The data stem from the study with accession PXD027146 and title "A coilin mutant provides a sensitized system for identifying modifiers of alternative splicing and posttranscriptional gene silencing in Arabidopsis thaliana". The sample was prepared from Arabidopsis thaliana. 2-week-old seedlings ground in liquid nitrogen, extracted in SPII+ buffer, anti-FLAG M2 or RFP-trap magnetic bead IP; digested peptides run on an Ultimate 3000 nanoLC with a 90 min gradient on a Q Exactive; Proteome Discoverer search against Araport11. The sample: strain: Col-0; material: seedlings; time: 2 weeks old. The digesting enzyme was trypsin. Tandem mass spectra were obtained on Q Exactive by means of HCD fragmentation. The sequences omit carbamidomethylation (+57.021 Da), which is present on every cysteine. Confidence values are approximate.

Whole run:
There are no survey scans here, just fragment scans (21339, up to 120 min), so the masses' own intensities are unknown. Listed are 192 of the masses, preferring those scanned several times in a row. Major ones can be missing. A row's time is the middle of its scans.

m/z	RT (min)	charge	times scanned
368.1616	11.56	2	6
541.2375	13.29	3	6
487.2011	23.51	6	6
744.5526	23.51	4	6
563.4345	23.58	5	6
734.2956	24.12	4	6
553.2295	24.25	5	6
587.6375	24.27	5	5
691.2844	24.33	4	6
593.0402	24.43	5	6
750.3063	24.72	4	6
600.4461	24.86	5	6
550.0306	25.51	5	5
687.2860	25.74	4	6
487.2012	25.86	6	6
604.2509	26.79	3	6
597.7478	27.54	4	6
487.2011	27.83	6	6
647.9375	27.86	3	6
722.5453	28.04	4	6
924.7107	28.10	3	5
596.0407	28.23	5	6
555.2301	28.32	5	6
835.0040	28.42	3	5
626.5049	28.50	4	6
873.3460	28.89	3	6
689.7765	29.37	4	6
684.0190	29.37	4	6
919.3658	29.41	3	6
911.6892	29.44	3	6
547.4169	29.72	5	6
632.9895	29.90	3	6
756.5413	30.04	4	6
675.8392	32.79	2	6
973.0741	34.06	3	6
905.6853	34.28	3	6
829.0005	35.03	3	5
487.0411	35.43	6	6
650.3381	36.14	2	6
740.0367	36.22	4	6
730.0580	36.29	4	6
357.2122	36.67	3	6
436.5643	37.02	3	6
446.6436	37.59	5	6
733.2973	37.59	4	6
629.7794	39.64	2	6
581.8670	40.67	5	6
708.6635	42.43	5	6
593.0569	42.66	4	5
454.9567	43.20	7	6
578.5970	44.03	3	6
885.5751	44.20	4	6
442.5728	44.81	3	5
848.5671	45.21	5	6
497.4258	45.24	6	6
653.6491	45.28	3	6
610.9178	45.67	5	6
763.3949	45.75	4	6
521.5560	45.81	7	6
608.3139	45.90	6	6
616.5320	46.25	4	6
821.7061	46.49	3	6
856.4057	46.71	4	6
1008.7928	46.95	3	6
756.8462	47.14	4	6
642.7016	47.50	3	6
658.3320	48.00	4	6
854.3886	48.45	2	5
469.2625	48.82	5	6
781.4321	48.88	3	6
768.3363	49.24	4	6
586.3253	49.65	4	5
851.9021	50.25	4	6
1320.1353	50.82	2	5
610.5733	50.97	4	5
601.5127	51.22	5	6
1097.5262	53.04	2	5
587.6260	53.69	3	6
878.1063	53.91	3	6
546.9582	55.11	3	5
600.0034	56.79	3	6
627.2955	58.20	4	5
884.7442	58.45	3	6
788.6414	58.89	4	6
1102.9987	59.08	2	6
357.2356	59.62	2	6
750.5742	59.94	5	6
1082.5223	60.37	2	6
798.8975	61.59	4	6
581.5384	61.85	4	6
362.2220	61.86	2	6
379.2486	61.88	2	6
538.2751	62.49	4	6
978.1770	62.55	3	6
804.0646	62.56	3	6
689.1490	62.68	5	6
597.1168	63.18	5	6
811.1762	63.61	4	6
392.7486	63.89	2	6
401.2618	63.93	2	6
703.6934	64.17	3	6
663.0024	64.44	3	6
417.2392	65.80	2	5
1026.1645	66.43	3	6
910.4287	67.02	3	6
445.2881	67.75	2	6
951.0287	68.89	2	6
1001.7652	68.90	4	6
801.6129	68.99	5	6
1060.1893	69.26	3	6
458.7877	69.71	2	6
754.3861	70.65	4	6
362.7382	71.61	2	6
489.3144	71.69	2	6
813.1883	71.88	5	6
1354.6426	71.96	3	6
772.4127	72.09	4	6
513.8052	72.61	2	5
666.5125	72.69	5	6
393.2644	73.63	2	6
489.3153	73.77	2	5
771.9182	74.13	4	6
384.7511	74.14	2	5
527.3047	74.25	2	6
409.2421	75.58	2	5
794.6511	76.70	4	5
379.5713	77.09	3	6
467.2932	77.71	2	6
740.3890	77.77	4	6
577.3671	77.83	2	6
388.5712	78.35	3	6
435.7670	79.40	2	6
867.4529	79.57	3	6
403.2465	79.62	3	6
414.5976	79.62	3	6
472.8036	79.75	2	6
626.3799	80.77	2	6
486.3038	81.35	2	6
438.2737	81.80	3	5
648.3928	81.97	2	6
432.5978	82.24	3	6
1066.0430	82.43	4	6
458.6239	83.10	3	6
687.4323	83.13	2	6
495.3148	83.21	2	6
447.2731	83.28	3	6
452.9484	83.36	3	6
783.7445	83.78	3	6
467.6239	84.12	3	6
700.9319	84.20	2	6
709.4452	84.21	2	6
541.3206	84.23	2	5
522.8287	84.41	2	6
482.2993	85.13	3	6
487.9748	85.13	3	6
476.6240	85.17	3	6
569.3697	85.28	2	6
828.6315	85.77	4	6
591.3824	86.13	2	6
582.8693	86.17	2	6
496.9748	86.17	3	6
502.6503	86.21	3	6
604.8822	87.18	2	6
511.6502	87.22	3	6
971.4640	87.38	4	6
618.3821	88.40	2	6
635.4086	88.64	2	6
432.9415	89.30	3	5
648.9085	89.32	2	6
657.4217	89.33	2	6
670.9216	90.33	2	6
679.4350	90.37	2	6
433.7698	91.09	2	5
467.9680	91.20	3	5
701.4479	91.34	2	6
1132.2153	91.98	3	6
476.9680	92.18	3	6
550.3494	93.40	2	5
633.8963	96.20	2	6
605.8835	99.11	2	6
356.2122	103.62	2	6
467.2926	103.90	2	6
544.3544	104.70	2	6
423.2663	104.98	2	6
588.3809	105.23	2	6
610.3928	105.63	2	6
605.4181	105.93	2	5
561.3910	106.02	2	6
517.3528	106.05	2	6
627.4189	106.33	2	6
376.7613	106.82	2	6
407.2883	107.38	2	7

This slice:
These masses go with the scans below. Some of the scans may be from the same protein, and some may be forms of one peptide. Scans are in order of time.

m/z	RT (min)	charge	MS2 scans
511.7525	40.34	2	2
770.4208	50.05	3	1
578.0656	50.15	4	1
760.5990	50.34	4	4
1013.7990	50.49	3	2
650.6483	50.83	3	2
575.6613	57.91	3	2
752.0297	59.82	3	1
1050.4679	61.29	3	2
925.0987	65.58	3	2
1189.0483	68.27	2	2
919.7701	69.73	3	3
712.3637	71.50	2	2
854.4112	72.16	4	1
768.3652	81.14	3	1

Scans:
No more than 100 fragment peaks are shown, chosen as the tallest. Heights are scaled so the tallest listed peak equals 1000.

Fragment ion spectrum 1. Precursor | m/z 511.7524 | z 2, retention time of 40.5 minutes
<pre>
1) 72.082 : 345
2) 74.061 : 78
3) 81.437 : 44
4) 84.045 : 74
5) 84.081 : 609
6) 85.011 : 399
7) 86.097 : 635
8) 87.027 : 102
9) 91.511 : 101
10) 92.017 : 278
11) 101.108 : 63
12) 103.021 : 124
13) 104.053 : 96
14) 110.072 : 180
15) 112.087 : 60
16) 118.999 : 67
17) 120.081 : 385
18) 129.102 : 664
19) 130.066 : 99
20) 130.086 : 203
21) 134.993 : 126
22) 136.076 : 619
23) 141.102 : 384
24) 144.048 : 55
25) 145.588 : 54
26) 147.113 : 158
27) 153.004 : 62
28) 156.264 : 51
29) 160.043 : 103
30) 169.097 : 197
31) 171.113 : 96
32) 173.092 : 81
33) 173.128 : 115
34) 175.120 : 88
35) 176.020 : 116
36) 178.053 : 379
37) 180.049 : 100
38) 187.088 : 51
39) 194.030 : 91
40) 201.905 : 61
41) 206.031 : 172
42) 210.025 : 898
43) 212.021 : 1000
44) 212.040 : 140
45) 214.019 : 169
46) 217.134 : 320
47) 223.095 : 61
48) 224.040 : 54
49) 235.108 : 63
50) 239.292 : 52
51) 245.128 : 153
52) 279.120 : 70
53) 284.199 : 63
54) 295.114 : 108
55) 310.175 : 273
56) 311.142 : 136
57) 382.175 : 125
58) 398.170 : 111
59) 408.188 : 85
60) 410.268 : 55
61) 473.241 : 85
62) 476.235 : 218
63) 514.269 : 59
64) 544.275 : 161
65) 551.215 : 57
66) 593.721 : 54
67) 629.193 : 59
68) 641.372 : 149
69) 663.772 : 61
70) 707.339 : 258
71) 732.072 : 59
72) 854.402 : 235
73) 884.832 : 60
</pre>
Ions assigned:
147.113 y1 +K
310.175 y2 +Y
473.241 y3 +Y
544.275 y4 +A
707.339 y5 +Y
854.402 y6 +F
476.235 y7 2+ +P
169.097 b2 +AP
129.102 y1-H2O
130.086 y1-NH3
141.102 a2
382.175 int(FYA)
398.170 int(YAY)
84.081 imm(K-NH3)
101.108 imm(K)
120.081 imm(F)
136.076 imm(Y)
Plausible peptides:
1. APFYAYYK	high
Source protein: Probable xyloglucan endotransglucosylase/hydrolase protein 7 (XTH7, Q8LER3) (or a close relative)

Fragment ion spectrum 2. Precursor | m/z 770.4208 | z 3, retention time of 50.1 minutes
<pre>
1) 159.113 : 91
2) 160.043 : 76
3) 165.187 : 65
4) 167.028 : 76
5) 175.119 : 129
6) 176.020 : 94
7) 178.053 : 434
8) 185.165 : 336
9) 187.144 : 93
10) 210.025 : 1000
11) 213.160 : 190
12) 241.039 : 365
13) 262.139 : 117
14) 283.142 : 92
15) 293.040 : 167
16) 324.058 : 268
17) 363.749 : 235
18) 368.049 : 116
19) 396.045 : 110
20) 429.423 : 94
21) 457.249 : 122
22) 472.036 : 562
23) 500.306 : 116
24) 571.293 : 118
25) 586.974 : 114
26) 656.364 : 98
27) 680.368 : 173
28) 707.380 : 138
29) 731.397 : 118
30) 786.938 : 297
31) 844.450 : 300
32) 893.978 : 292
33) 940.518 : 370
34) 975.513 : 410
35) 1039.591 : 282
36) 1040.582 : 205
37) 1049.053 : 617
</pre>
Ions assigned:
175.119 y1 +R
680.368 y11 2+
786.938 y13 2+ +NV
844.450 y14 2+ +D
893.978 y15 2+ +V
975.513 y16 2+ +Y
1049.053 y17 2+ +F
213.160 b2 +IV
185.165 a2
Plausible peptides:
1. IVFYVDNVPIRVYKNNEAR	fairly high
Source protein: Probable xyloglucan endotransglucosylase/hydrolase protein 7 (XTH7, Q8LER3)

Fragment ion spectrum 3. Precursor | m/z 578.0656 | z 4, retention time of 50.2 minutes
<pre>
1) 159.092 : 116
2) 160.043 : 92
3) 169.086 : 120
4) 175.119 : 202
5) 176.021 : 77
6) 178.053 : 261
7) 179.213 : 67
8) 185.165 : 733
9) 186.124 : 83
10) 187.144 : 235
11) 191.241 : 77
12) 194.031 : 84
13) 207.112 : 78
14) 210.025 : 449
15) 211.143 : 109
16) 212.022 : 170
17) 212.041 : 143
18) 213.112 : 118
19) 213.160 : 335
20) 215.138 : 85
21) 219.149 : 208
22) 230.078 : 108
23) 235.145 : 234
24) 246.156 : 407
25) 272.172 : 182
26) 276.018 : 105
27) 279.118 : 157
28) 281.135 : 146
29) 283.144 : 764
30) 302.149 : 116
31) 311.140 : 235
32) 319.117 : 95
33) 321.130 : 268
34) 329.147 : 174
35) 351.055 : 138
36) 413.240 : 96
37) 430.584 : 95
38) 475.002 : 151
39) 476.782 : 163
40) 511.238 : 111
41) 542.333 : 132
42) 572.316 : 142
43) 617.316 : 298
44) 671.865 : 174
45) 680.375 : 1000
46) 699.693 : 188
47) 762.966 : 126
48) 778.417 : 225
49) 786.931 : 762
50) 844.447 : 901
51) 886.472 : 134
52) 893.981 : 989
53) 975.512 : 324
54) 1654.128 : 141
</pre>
Same neutral mass as scan 2, in a different charge state and at about the same time. The peaks in common include scan 2's b2, y1, y11 2+, y13 2+, y14 2+, y15 2+ and y16 2+.
Ions assigned:
175.119 y1 +R
246.156 y2 +A
302.149 y5 2+ +NNE
680.375 y11 2+
786.931 y13 2+ +NV
844.447 y14 2+ +D
893.981 y15 2+ +V
975.512 y16 2+ +Y
699.693 y17 3+ +F
213.160 b2 +IV
671.865 y11-NH3 2+
778.417 y13-NH3 2+
185.165 a2
211.143 int(PI)
230.078 int(DN)
283.144 int(FY-CO)
311.140 int(FY)
329.147 int(VDN)
Plausible peptides:
1. IVFYVDNVPIRVYKNNEAR	high
Source protein: Probable xyloglucan endotransglucosylase/hydrolase protein 7 (XTH7, Q8LER3)

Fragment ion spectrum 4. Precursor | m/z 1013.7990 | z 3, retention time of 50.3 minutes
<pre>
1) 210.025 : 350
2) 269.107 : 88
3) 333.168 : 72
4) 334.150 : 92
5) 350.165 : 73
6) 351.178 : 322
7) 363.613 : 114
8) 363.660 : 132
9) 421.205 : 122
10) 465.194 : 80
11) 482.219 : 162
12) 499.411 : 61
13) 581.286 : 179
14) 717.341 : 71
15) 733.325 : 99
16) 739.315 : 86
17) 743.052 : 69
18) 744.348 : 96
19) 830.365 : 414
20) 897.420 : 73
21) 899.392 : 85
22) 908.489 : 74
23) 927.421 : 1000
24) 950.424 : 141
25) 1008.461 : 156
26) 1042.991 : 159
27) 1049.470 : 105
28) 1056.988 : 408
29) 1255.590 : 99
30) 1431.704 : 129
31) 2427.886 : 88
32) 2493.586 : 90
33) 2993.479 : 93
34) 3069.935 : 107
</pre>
Ions assigned:
733.325 y7
830.365 y8 +P
927.421 y9 +P
351.178 b3 +VNH
482.219 b4 +M
581.286 b5 +V
744.348 b6 +Y
1056.988 b17 2+
333.168 b3-H2O
334.150 b3-NH3
465.194 b4-NH3
950.424 b15-NH3 2+
269.107 int(HM)
421.205 int(PPPE)
Plausible peptides:
1. VNHMVYDYCTDKSRFPVPPPECSAGI	fairly high
Source protein: Probable xyloglucan endotransglucosylase/hydrolase protein 7 (XTH7, Q8LER3)

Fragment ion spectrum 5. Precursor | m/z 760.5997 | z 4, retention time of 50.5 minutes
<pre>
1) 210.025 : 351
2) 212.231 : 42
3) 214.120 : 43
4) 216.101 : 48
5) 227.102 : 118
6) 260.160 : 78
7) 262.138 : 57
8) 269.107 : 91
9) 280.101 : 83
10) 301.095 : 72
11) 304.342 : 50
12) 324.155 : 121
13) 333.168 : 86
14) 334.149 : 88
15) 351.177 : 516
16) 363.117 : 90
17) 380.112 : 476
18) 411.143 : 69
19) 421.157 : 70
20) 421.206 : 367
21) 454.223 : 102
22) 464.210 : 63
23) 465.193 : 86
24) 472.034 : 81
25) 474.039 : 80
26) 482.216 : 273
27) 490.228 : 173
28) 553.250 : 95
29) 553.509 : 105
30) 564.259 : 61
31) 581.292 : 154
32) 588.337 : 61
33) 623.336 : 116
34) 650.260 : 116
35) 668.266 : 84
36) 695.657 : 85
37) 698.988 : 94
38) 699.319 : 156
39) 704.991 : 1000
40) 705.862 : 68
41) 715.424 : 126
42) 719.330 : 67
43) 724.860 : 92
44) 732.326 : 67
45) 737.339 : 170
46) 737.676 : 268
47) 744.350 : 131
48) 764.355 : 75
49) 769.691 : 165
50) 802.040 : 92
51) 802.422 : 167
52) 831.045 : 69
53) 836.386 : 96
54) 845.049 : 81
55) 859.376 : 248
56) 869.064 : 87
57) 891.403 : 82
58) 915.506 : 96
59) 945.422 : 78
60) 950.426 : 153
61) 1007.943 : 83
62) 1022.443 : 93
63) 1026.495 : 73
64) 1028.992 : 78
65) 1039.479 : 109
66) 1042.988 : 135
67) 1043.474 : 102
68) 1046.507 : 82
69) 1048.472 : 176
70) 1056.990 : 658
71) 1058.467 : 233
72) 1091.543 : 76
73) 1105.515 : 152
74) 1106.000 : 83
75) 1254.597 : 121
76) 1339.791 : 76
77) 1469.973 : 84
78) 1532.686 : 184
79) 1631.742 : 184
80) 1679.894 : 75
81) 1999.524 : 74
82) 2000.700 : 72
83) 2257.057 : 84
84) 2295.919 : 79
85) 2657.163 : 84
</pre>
Same neutral mass as scan 4, in a different charge state and at about the same time. Shared peaks include scan 4's b3, b4, b5, b6 and b17 2+.
Ions assigned:
260.160 y3 +AGI
1026.495 y10
214.120 b2 +VN
351.177 b3 +H
482.216 b4 +M
581.292 b5 +V
744.350 b6 +Y
859.376 b7 +D
1022.443 b8 +Y
1056.990 b17 2+
704.991 b17 3+
1105.515 b18 2+ +P
737.339 b18 3+
769.691 b19 3+ +P
802.040 b20 3+ +P
845.049 b21 3+ +E
333.168 b3-H2O
334.149 b3-NH3
464.210 b4-H2O
465.193 b4-NH3
564.259 b5-NH3
950.426 b15-NH3 2+
1048.472 b17-NH3 2+
454.223 a4
324.155 int(PPE)
421.206 int(PPPE)
668.266 int(PPPECS)
737.676 b18 3+ isotope
Plausible peptides:
1. VNHMVYDYCTDKSRFPVPPPECSAGI	high
Source protein: Probable xyloglucan endotransglucosylase/hydrolase protein 7 (XTH7, Q8LER3)

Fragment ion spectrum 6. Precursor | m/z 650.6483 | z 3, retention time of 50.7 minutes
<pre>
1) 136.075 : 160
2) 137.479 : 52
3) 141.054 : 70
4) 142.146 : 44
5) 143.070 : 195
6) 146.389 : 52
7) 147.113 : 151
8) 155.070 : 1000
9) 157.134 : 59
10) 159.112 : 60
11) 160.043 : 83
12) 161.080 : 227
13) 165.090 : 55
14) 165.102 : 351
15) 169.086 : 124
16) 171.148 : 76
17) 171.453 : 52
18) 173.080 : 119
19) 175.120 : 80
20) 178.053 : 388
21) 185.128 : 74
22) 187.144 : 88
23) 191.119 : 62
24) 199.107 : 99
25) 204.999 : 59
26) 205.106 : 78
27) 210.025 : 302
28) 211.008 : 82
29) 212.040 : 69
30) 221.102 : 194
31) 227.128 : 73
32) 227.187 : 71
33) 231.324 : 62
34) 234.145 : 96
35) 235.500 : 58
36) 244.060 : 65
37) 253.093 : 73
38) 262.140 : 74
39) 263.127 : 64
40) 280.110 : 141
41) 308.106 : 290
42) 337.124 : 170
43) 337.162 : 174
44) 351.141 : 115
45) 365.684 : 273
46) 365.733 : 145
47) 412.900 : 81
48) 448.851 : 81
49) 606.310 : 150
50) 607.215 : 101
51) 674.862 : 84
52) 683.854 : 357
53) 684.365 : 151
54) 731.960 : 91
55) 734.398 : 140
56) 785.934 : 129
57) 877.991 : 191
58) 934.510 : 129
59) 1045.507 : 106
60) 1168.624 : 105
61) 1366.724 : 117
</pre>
Ions assigned:
147.113 y1 +K
234.145 y2 +S
606.310 y6
734.398 y7 +K
934.510 y9 +TV
1168.624 y11 +SF
1366.724 y13 +PT
308.106 b2 +FC
674.862 y13-H2O 2+
280.110 a2
Plausible peptides:
1. FCFEPTSFTVKADSVSK	high
Source protein: Oxygen-evolving enhancer protein 1-1, chloroplastic (PSBO1, P23321) (or a close relative)

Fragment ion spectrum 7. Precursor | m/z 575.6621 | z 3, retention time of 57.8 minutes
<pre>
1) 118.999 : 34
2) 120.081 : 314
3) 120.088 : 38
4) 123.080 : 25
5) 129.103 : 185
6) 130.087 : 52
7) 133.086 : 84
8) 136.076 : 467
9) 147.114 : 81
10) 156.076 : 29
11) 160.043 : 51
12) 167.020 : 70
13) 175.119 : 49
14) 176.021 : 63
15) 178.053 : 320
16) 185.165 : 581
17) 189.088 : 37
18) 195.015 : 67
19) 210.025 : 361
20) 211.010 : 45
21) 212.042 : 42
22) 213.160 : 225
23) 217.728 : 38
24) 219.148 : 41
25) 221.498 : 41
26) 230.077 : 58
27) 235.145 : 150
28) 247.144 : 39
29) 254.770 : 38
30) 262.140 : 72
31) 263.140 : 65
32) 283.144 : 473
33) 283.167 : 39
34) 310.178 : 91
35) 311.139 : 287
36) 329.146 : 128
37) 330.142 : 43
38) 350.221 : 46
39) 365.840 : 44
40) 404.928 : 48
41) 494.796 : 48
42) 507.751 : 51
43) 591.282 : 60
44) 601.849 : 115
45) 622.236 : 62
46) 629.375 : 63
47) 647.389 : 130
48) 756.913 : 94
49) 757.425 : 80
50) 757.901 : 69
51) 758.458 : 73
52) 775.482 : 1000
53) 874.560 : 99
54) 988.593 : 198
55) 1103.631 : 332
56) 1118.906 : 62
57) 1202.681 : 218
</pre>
Relative to scan 3, this peptide measures about 584.27 Da lighter. The peaks in common include that scan's b2. Shifted by that mass, divided by the ion's charge: that scan's y13 2+ to 494.796 (y8 2+ here), y15 2+ to 601.849 (y10 2+ here).
Ions assigned:
147.114 y1 +K
310.178 y2 +Y
775.482 y6
874.560 y7 +V
988.593 y8 +N
494.796 y8 2+
1103.631 y9 +D
1202.681 y10 +V
601.849 y10 2+
756.913 y12 2+ +FY
213.160 b2 +IV
129.103 y1-H2O
130.087 y1-NH3
758.458 y6-NH3
185.165 a2
219.148 int(VF-CO)
230.077 int(DN)
235.145 int(YV-CO)
247.144 int(VF)
263.140 int(YV)
283.144 int(FY-CO)
311.139 int(FY)
329.146 int(VDN)
629.375 int(PIRVY)
120.081 imm(F)
136.076 imm(Y)
Plausible peptides:
1. IVFYVDNVPIRVYK	high
Source protein: Probable xyloglucan endotransglucosylase/hydrolase protein 7 (XTH7, Q8LER3)

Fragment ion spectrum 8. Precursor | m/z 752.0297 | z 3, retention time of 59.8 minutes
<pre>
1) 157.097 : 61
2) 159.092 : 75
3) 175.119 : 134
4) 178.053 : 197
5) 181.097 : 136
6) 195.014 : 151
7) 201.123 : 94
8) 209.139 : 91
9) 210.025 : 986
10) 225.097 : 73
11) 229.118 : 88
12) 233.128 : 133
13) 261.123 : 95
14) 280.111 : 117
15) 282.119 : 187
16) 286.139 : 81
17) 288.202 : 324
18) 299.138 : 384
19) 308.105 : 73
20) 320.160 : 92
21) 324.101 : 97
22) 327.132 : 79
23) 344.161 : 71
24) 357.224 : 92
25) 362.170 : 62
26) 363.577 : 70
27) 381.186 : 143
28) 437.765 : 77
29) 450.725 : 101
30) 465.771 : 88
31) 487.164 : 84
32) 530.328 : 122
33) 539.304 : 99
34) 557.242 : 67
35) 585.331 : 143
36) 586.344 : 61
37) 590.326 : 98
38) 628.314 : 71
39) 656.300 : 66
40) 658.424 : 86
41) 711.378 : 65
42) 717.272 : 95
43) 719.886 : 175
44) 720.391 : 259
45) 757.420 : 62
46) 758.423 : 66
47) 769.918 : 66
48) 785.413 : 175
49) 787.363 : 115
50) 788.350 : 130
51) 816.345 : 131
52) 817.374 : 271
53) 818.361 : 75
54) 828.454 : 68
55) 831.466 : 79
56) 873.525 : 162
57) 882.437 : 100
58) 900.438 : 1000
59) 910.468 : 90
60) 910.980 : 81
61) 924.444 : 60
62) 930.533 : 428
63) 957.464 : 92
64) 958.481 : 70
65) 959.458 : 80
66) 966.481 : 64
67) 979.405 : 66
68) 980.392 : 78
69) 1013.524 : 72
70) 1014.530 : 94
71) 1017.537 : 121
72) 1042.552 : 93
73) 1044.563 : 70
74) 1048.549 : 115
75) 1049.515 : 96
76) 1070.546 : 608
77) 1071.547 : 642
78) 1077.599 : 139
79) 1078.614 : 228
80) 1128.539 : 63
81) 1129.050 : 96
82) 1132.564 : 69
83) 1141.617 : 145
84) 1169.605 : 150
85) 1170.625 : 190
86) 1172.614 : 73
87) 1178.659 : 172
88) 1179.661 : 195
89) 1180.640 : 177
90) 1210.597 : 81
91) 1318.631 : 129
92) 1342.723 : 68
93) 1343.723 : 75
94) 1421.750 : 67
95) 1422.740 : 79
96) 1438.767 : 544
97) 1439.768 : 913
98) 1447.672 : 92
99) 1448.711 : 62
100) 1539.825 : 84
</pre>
Ions assigned:
831.466 y8
1017.537 y9 +W
1132.564 y10 +D
1318.631 y12 +AD
1447.672 y13 +E
817.374 y14 2+ +W
924.444 y16 2+ +TL
1049.515 y18 2+ +YS
157.097 b2 +GV
320.160 b3 +Y
959.458 y17-NH3 2+
159.092 imm(W)
Plausible peptides:
1. GVYSTLWEADDWATRGGIEK	medium
2. GVYSTLWEADDWATRGGLEK	very low
Source protein: Probable xyloglucan endotransglucosylase/hydrolase protein 7 (XTH7, Q8LER3) (or a close relative)

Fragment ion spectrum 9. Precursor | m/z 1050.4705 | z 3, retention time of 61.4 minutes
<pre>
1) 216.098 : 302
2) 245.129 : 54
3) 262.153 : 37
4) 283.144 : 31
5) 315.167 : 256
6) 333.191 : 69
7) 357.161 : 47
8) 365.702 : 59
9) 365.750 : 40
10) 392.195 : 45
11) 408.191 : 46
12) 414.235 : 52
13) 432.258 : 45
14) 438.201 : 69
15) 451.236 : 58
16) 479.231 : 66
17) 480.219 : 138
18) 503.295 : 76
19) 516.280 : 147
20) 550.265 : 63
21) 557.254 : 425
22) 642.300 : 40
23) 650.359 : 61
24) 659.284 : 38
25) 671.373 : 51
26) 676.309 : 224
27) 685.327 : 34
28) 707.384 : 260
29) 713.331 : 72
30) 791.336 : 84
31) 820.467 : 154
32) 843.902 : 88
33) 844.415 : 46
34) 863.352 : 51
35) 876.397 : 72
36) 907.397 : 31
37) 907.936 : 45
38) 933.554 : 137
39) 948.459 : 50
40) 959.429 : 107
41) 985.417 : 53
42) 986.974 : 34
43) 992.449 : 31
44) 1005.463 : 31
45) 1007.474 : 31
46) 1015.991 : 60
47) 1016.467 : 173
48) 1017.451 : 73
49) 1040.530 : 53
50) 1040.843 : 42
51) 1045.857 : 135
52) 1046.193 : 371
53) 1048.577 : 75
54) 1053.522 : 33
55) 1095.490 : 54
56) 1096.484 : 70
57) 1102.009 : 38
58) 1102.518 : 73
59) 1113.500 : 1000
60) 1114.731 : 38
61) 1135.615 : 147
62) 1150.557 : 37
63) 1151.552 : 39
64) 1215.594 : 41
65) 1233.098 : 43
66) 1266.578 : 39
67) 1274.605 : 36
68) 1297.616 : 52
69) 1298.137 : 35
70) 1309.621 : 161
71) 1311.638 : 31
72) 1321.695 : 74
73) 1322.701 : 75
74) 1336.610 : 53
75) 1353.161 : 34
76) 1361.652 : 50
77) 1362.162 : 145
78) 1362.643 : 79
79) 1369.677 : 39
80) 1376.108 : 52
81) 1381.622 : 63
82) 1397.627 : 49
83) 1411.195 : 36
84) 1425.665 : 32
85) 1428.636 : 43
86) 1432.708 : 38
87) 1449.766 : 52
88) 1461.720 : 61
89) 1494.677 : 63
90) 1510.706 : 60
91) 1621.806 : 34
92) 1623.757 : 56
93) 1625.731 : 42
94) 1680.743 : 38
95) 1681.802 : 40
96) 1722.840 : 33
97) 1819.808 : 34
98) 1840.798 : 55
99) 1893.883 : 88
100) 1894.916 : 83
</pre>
Ions assigned:
516.280 y5
676.309 y6 +C
791.336 y7 +D
959.429 y9 +PA
480.219 y9 2+
1113.500 y11 +PG
557.254 y11 2+
1309.621 y13 +PV
479.231 b4
550.265 b5 +A
713.331 b6 +Y
876.397 b7 +Y
1266.578 b10 +KDF
1381.622 b11 +D
1494.677 b12 +I
1623.757 b13 +E
1680.743 b14 +G
1840.798 b15 +C
659.284 y6-NH3
1095.490 y11-H2O
1096.484 y11-NH3
451.236 a4
357.161 int(CPV)
408.191 int(PFY)
438.201 int(PGPAD)
Plausible peptides:
1. APFYAYYKDFDIEGCPVPGPADCPANSK	high
Source protein: Probable xyloglucan endotransglucosylase/hydrolase protein 7 (XTH7, Q8LER3)

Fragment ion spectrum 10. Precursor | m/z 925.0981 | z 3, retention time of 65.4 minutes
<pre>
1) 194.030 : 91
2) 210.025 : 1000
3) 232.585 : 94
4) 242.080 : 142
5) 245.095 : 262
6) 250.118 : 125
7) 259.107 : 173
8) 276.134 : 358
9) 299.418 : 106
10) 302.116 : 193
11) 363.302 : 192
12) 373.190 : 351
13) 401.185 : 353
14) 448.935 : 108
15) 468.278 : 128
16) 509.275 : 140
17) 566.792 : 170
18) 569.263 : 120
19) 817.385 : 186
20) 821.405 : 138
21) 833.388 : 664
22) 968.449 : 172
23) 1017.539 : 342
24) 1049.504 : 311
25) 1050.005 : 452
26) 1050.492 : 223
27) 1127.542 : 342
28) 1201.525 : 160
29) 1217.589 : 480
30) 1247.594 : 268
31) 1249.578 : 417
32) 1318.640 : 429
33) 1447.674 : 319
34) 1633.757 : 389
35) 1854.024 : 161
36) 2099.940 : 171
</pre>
Ions assigned:
1017.539 y9
509.275 y9 2+
566.792 y10 2+ +D
1247.594 y11 +D
1318.640 y12 +A
1447.674 y13 +E
1633.757 y14 +W
817.385 y14 2+
1049.504 y18 2+
1127.542 y20 2+ +GV
833.388 y22 3+ +PM[+15.9949]
276.134 b2 +FQ
373.190 b3 +P
1249.578 b22 2+
259.107 b2-NH3
245.095 int(PM[+15.9949])
302.116 int(DW)
401.185 int(PM[+15.9949]GV)
1050.005 y18 2+ isotope
Plausible peptides:
1. FQPM[+15.9949]GVYSTLWEADDWATRGGIEK	fairly high
Source protein: Probable xyloglucan endotransglucosylase/hydrolase protein 7 (XTH7, Q8LER3)

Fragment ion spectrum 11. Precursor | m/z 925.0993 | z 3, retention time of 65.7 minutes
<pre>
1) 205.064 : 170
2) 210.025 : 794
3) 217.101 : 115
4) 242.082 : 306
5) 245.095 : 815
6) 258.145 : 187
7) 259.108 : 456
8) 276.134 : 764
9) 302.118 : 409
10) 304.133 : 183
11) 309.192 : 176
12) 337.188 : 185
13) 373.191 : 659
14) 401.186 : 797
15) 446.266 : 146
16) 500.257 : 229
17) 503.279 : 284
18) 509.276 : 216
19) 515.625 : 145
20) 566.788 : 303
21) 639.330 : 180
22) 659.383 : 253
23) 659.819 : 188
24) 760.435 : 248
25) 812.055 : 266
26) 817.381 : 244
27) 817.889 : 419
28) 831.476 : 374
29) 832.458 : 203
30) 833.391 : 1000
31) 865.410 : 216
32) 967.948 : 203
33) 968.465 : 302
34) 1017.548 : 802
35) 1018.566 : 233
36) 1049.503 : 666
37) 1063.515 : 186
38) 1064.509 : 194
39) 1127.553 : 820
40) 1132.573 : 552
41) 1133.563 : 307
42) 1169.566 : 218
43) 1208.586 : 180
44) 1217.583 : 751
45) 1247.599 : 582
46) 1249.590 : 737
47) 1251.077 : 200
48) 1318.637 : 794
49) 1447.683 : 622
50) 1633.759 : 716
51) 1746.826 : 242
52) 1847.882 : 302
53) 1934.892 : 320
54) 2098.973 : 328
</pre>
Same precursor as scan 10 and at about the same time. The peaks in common include that scan's y11, y12, y13, y14, y14 2+, y18 2+, y20 2+ and y22 3+.
Ions assigned:
446.266 y4
503.279 y5 +G
659.383 y6 +R
760.435 y7 +T
831.476 y8 +A
1017.548 y9 +W
509.276 y9 2+
1132.573 y10 +D
566.788 y10 2+
1247.599 y11 +D
1318.637 y12 +A
659.819 y12 2+
1447.683 y13 +E
1633.759 y14 +W
817.381 y14 2+
1746.826 y15 +L
1847.882 y16 +T
1934.892 y17 +S
967.948 y17 2+
1049.503 y18 2+ +Y
1127.553 y20 2+ +GV
833.391 y22 3+ +PM[+15.9949]
276.134 b2 +FQ
373.191 b3 +P
1249.590 b22 2+
258.145 y2-H2O
865.410 y15-NH3 2+
259.108 b2-NH3
205.064 int(M[+15.9949]G)
217.101 int(PM[+15.9949]-CO)
245.095 int(PM[+15.9949])
302.118 int(PM[+15.9949]G)
304.133 int(M[+15.9949]GV)
401.186 int(PM[+15.9949]GV)
817.889 y14 2+ isotope
Plausible peptides:
1. FQPM[+15.9949]GVYSTLWEADDWATRGGIEK	high
Source protein: Probable xyloglucan endotransglucosylase/hydrolase protein 7 (XTH7, Q8LER3)

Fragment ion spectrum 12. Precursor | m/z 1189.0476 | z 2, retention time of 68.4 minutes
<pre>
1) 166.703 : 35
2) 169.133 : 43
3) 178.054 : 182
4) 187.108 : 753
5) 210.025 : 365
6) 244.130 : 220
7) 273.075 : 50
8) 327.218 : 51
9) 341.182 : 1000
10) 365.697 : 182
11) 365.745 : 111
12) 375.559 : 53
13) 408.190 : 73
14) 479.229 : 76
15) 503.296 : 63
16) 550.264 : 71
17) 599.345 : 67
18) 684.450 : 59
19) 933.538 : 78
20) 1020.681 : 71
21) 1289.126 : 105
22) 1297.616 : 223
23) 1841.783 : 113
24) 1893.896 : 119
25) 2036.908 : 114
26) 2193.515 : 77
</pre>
Relative to scan 9, the neutral mass is about 772.31 Da lighter. Shared peaks include that scan's b4 and b5. Moved by the same mass: that scan's y11 to 341.182 (y4 here).
Ions assigned:
187.108 y2 +PA
244.130 y3 +G
341.182 y4 +P
479.229 b4
550.264 b5 +A
2036.908 b17
408.190 int(PFY)
Plausible peptides:
1. APFYAYYKDFDIEGCPVPGPA	fairly high
Source protein: Probable xyloglucan endotransglucosylase/hydrolase protein 7 (XTH7, Q8LER3)

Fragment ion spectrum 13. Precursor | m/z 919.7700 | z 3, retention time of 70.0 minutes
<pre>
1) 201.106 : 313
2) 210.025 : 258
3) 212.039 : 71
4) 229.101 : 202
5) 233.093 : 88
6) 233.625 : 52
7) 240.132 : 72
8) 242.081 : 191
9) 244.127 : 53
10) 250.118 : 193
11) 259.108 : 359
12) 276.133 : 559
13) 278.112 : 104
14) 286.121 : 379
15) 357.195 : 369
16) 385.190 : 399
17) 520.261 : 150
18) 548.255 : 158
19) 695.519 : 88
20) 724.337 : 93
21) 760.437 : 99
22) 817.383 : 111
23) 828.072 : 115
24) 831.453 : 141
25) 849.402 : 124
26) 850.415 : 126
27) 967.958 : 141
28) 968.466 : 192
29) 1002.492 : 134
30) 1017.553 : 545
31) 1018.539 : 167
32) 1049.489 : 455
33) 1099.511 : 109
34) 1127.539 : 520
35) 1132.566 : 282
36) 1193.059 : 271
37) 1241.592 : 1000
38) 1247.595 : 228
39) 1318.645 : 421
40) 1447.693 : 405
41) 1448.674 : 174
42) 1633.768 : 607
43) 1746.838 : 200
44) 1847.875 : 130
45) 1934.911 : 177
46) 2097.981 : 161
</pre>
Relative to scan 10, this peptide measures about 15.98 Da lighter. Shared peaks include scan 10's y9, y11, y12, y13, y14, y14 2+, y18 2+ and y20 2+. Shifted by that mass, divided by the ion's charge: scan 10's b22 2+ to 1241.592.
Ions assigned:
760.437 y7
831.453 y8 +A
1017.553 y9 +W
1132.566 y10 +D
1247.595 y11 +D
1318.645 y12 +A
1447.693 y13 +E
724.337 y13 2+
1633.768 y14 +W
817.383 y14 2+
1746.838 y15 +L
1847.875 y16 +T
1934.911 y17 +S
967.958 y17 2+
2097.981 y18 +Y
1049.489 y18 2+
1127.539 y20 2+ +GV
1193.059 y21 2+ +M
276.133 b2 +FQ
1241.592 b22 2+
259.108 b2-NH3
201.106 int(PM-CO)
229.101 int(PM)
286.121 int(PMG)
385.190 int(PMGV)
548.255 int(PMGVY)
968.466 y17 2+ isotope
Plausible peptides:
1. FQPMGVYSTLWEADDWATRGGIEK	high
Source protein: Probable xyloglucan endotransglucosylase/hydrolase protein 7 (XTH7, Q8LER3)

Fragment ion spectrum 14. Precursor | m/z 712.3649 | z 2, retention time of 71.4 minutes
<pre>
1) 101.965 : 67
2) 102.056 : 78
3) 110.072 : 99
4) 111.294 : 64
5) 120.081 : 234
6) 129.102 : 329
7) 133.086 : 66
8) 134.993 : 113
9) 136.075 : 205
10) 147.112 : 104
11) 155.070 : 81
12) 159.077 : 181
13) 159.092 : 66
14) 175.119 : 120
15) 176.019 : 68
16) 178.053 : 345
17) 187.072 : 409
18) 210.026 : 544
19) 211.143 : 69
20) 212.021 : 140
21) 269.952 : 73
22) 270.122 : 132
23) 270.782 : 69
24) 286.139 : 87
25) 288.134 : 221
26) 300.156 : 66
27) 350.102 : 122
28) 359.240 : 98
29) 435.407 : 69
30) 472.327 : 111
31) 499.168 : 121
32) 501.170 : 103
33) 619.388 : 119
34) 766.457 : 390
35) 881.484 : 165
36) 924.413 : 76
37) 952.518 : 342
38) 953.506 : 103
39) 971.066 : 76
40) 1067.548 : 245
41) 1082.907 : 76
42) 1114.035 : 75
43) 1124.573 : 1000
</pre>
Ions assigned:
175.119 y1 +R
359.240 y3 +IA
472.327 y4 +L
619.388 y5 +F
766.457 y6 +F
881.484 y7 +D
952.518 y8 +A
1067.548 y9 +D
1124.573 y10 +G
187.072 b2 +DA
300.156 b3 +I
159.077 a2
286.139 int(IGD)
120.081 imm(F)
Plausible peptides:
1. DAIGDADFFLIAR	high
Source protein: At1g21440 (At1g21440, Q501F7)

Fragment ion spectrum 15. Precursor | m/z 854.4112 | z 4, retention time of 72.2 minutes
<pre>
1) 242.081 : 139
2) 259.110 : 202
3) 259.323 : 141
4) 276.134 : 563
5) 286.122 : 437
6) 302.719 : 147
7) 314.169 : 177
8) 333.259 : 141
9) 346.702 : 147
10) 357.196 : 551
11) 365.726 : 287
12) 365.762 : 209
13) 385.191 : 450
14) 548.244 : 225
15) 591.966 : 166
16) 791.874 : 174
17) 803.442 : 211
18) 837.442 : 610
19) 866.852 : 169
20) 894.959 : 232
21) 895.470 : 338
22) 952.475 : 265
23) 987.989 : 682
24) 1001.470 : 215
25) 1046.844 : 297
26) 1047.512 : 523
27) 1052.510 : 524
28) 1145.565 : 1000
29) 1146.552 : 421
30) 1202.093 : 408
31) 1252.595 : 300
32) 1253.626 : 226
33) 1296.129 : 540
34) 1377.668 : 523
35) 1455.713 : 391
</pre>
Ions assigned:
803.442 y6
837.442 y14 2+
894.959 y15 2+ +D
952.475 y16 2+ +D
987.989 y17 2+ +A
1052.510 y18 2+ +E
1145.565 y19 2+ +W
1202.093 y20 2+ +L
1252.595 y21 2+ +T
1296.129 y22 2+ +S
1377.668 y23 2+ +Y
1455.713 y25 2+ +GV
1046.844 y27 3+ +PM
276.134 b2 +FQ
259.110 b2-NH3
286.122 int(PMG)
385.191 int(PMGV)
Plausible peptides:
1. FQPMGVYSTLWEADDWATRGGIEKINWSR isolated at M+1	fairly high
Source protein: Probable xyloglucan endotransglucosylase/hydrolase protein 7 (XTH7, Q8LER3)

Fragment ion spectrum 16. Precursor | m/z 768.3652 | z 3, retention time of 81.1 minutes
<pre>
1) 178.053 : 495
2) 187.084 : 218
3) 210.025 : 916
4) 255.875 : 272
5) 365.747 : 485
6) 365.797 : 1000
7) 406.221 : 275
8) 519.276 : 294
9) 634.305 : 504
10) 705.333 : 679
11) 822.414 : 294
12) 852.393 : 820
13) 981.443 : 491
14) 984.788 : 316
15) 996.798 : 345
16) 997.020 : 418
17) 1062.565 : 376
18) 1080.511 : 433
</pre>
Ions assigned:
519.276 y4
634.305 y5 +D
705.333 y6 +A
852.393 y7 +F
981.443 y8 +E
1080.511 y9 +V
Plausible peptides:
1. AGAGSATLSMAYAAVEFADACLR	fairly high
Source protein: Malate dehydrogenase 1, peroxisomal (PMDH1, O82399)

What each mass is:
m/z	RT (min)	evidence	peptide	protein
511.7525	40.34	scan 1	APFYAYYK	XTH7 (or a close relative)
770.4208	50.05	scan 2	IVFYVDNVPIRVYKNNEAR	XTH7
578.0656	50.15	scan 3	IVFYVDNVPIRVYKNNEAR	XTH7
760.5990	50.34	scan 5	VNHMVYDYCTDKSRFPVPPPECSAGI	XTH7
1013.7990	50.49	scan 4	VNHMVYDYCTDKSRFPVPPPECSAGI	XTH7
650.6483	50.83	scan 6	FCFEPTSFTVKADSVSK	PSBO1 (or a close relative)
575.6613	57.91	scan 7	IVFYVDNVPIRVYK	XTH7
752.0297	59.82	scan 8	GVYSTLWEADDWATRGGIEK (I or L uncertain)	XTH7 (or a close relative)
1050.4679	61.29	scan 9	APFYAYYKDFDIEGCPVPGPADCPANSK	XTH7
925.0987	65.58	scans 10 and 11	FQPM[+15.9949]GVYSTLWEADDWATRGGIEK	XTH7
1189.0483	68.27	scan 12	APFYAYYKDFDIEGCPVPGPA	XTH7
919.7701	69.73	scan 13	FQPMGVYSTLWEADDWATRGGIEK	XTH7
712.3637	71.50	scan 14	DAIGDADFFLIAR	At1g21440 (Q501F7)
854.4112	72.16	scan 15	FQPMGVYSTLWEADDWATRGGIEKINWSR isolated at M+1	XTH7
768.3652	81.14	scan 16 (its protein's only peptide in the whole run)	AGAGSATLSMAYAAVEFADACLR	PMDH1 (rests on one peptide)

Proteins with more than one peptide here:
- Scans 1, 2, 3, 4, 5, 7, 8, 9, 10, 11, 12, 13 and 15: 9 peptides of Probable xyloglucan endotransglucosylase/hydrolase protein 7 (XTH7, Q8LER3). These scans cover residues 163-181, 188-244 and 268-293 of its 293 residues. 2 of the peptides could also come from a close relative.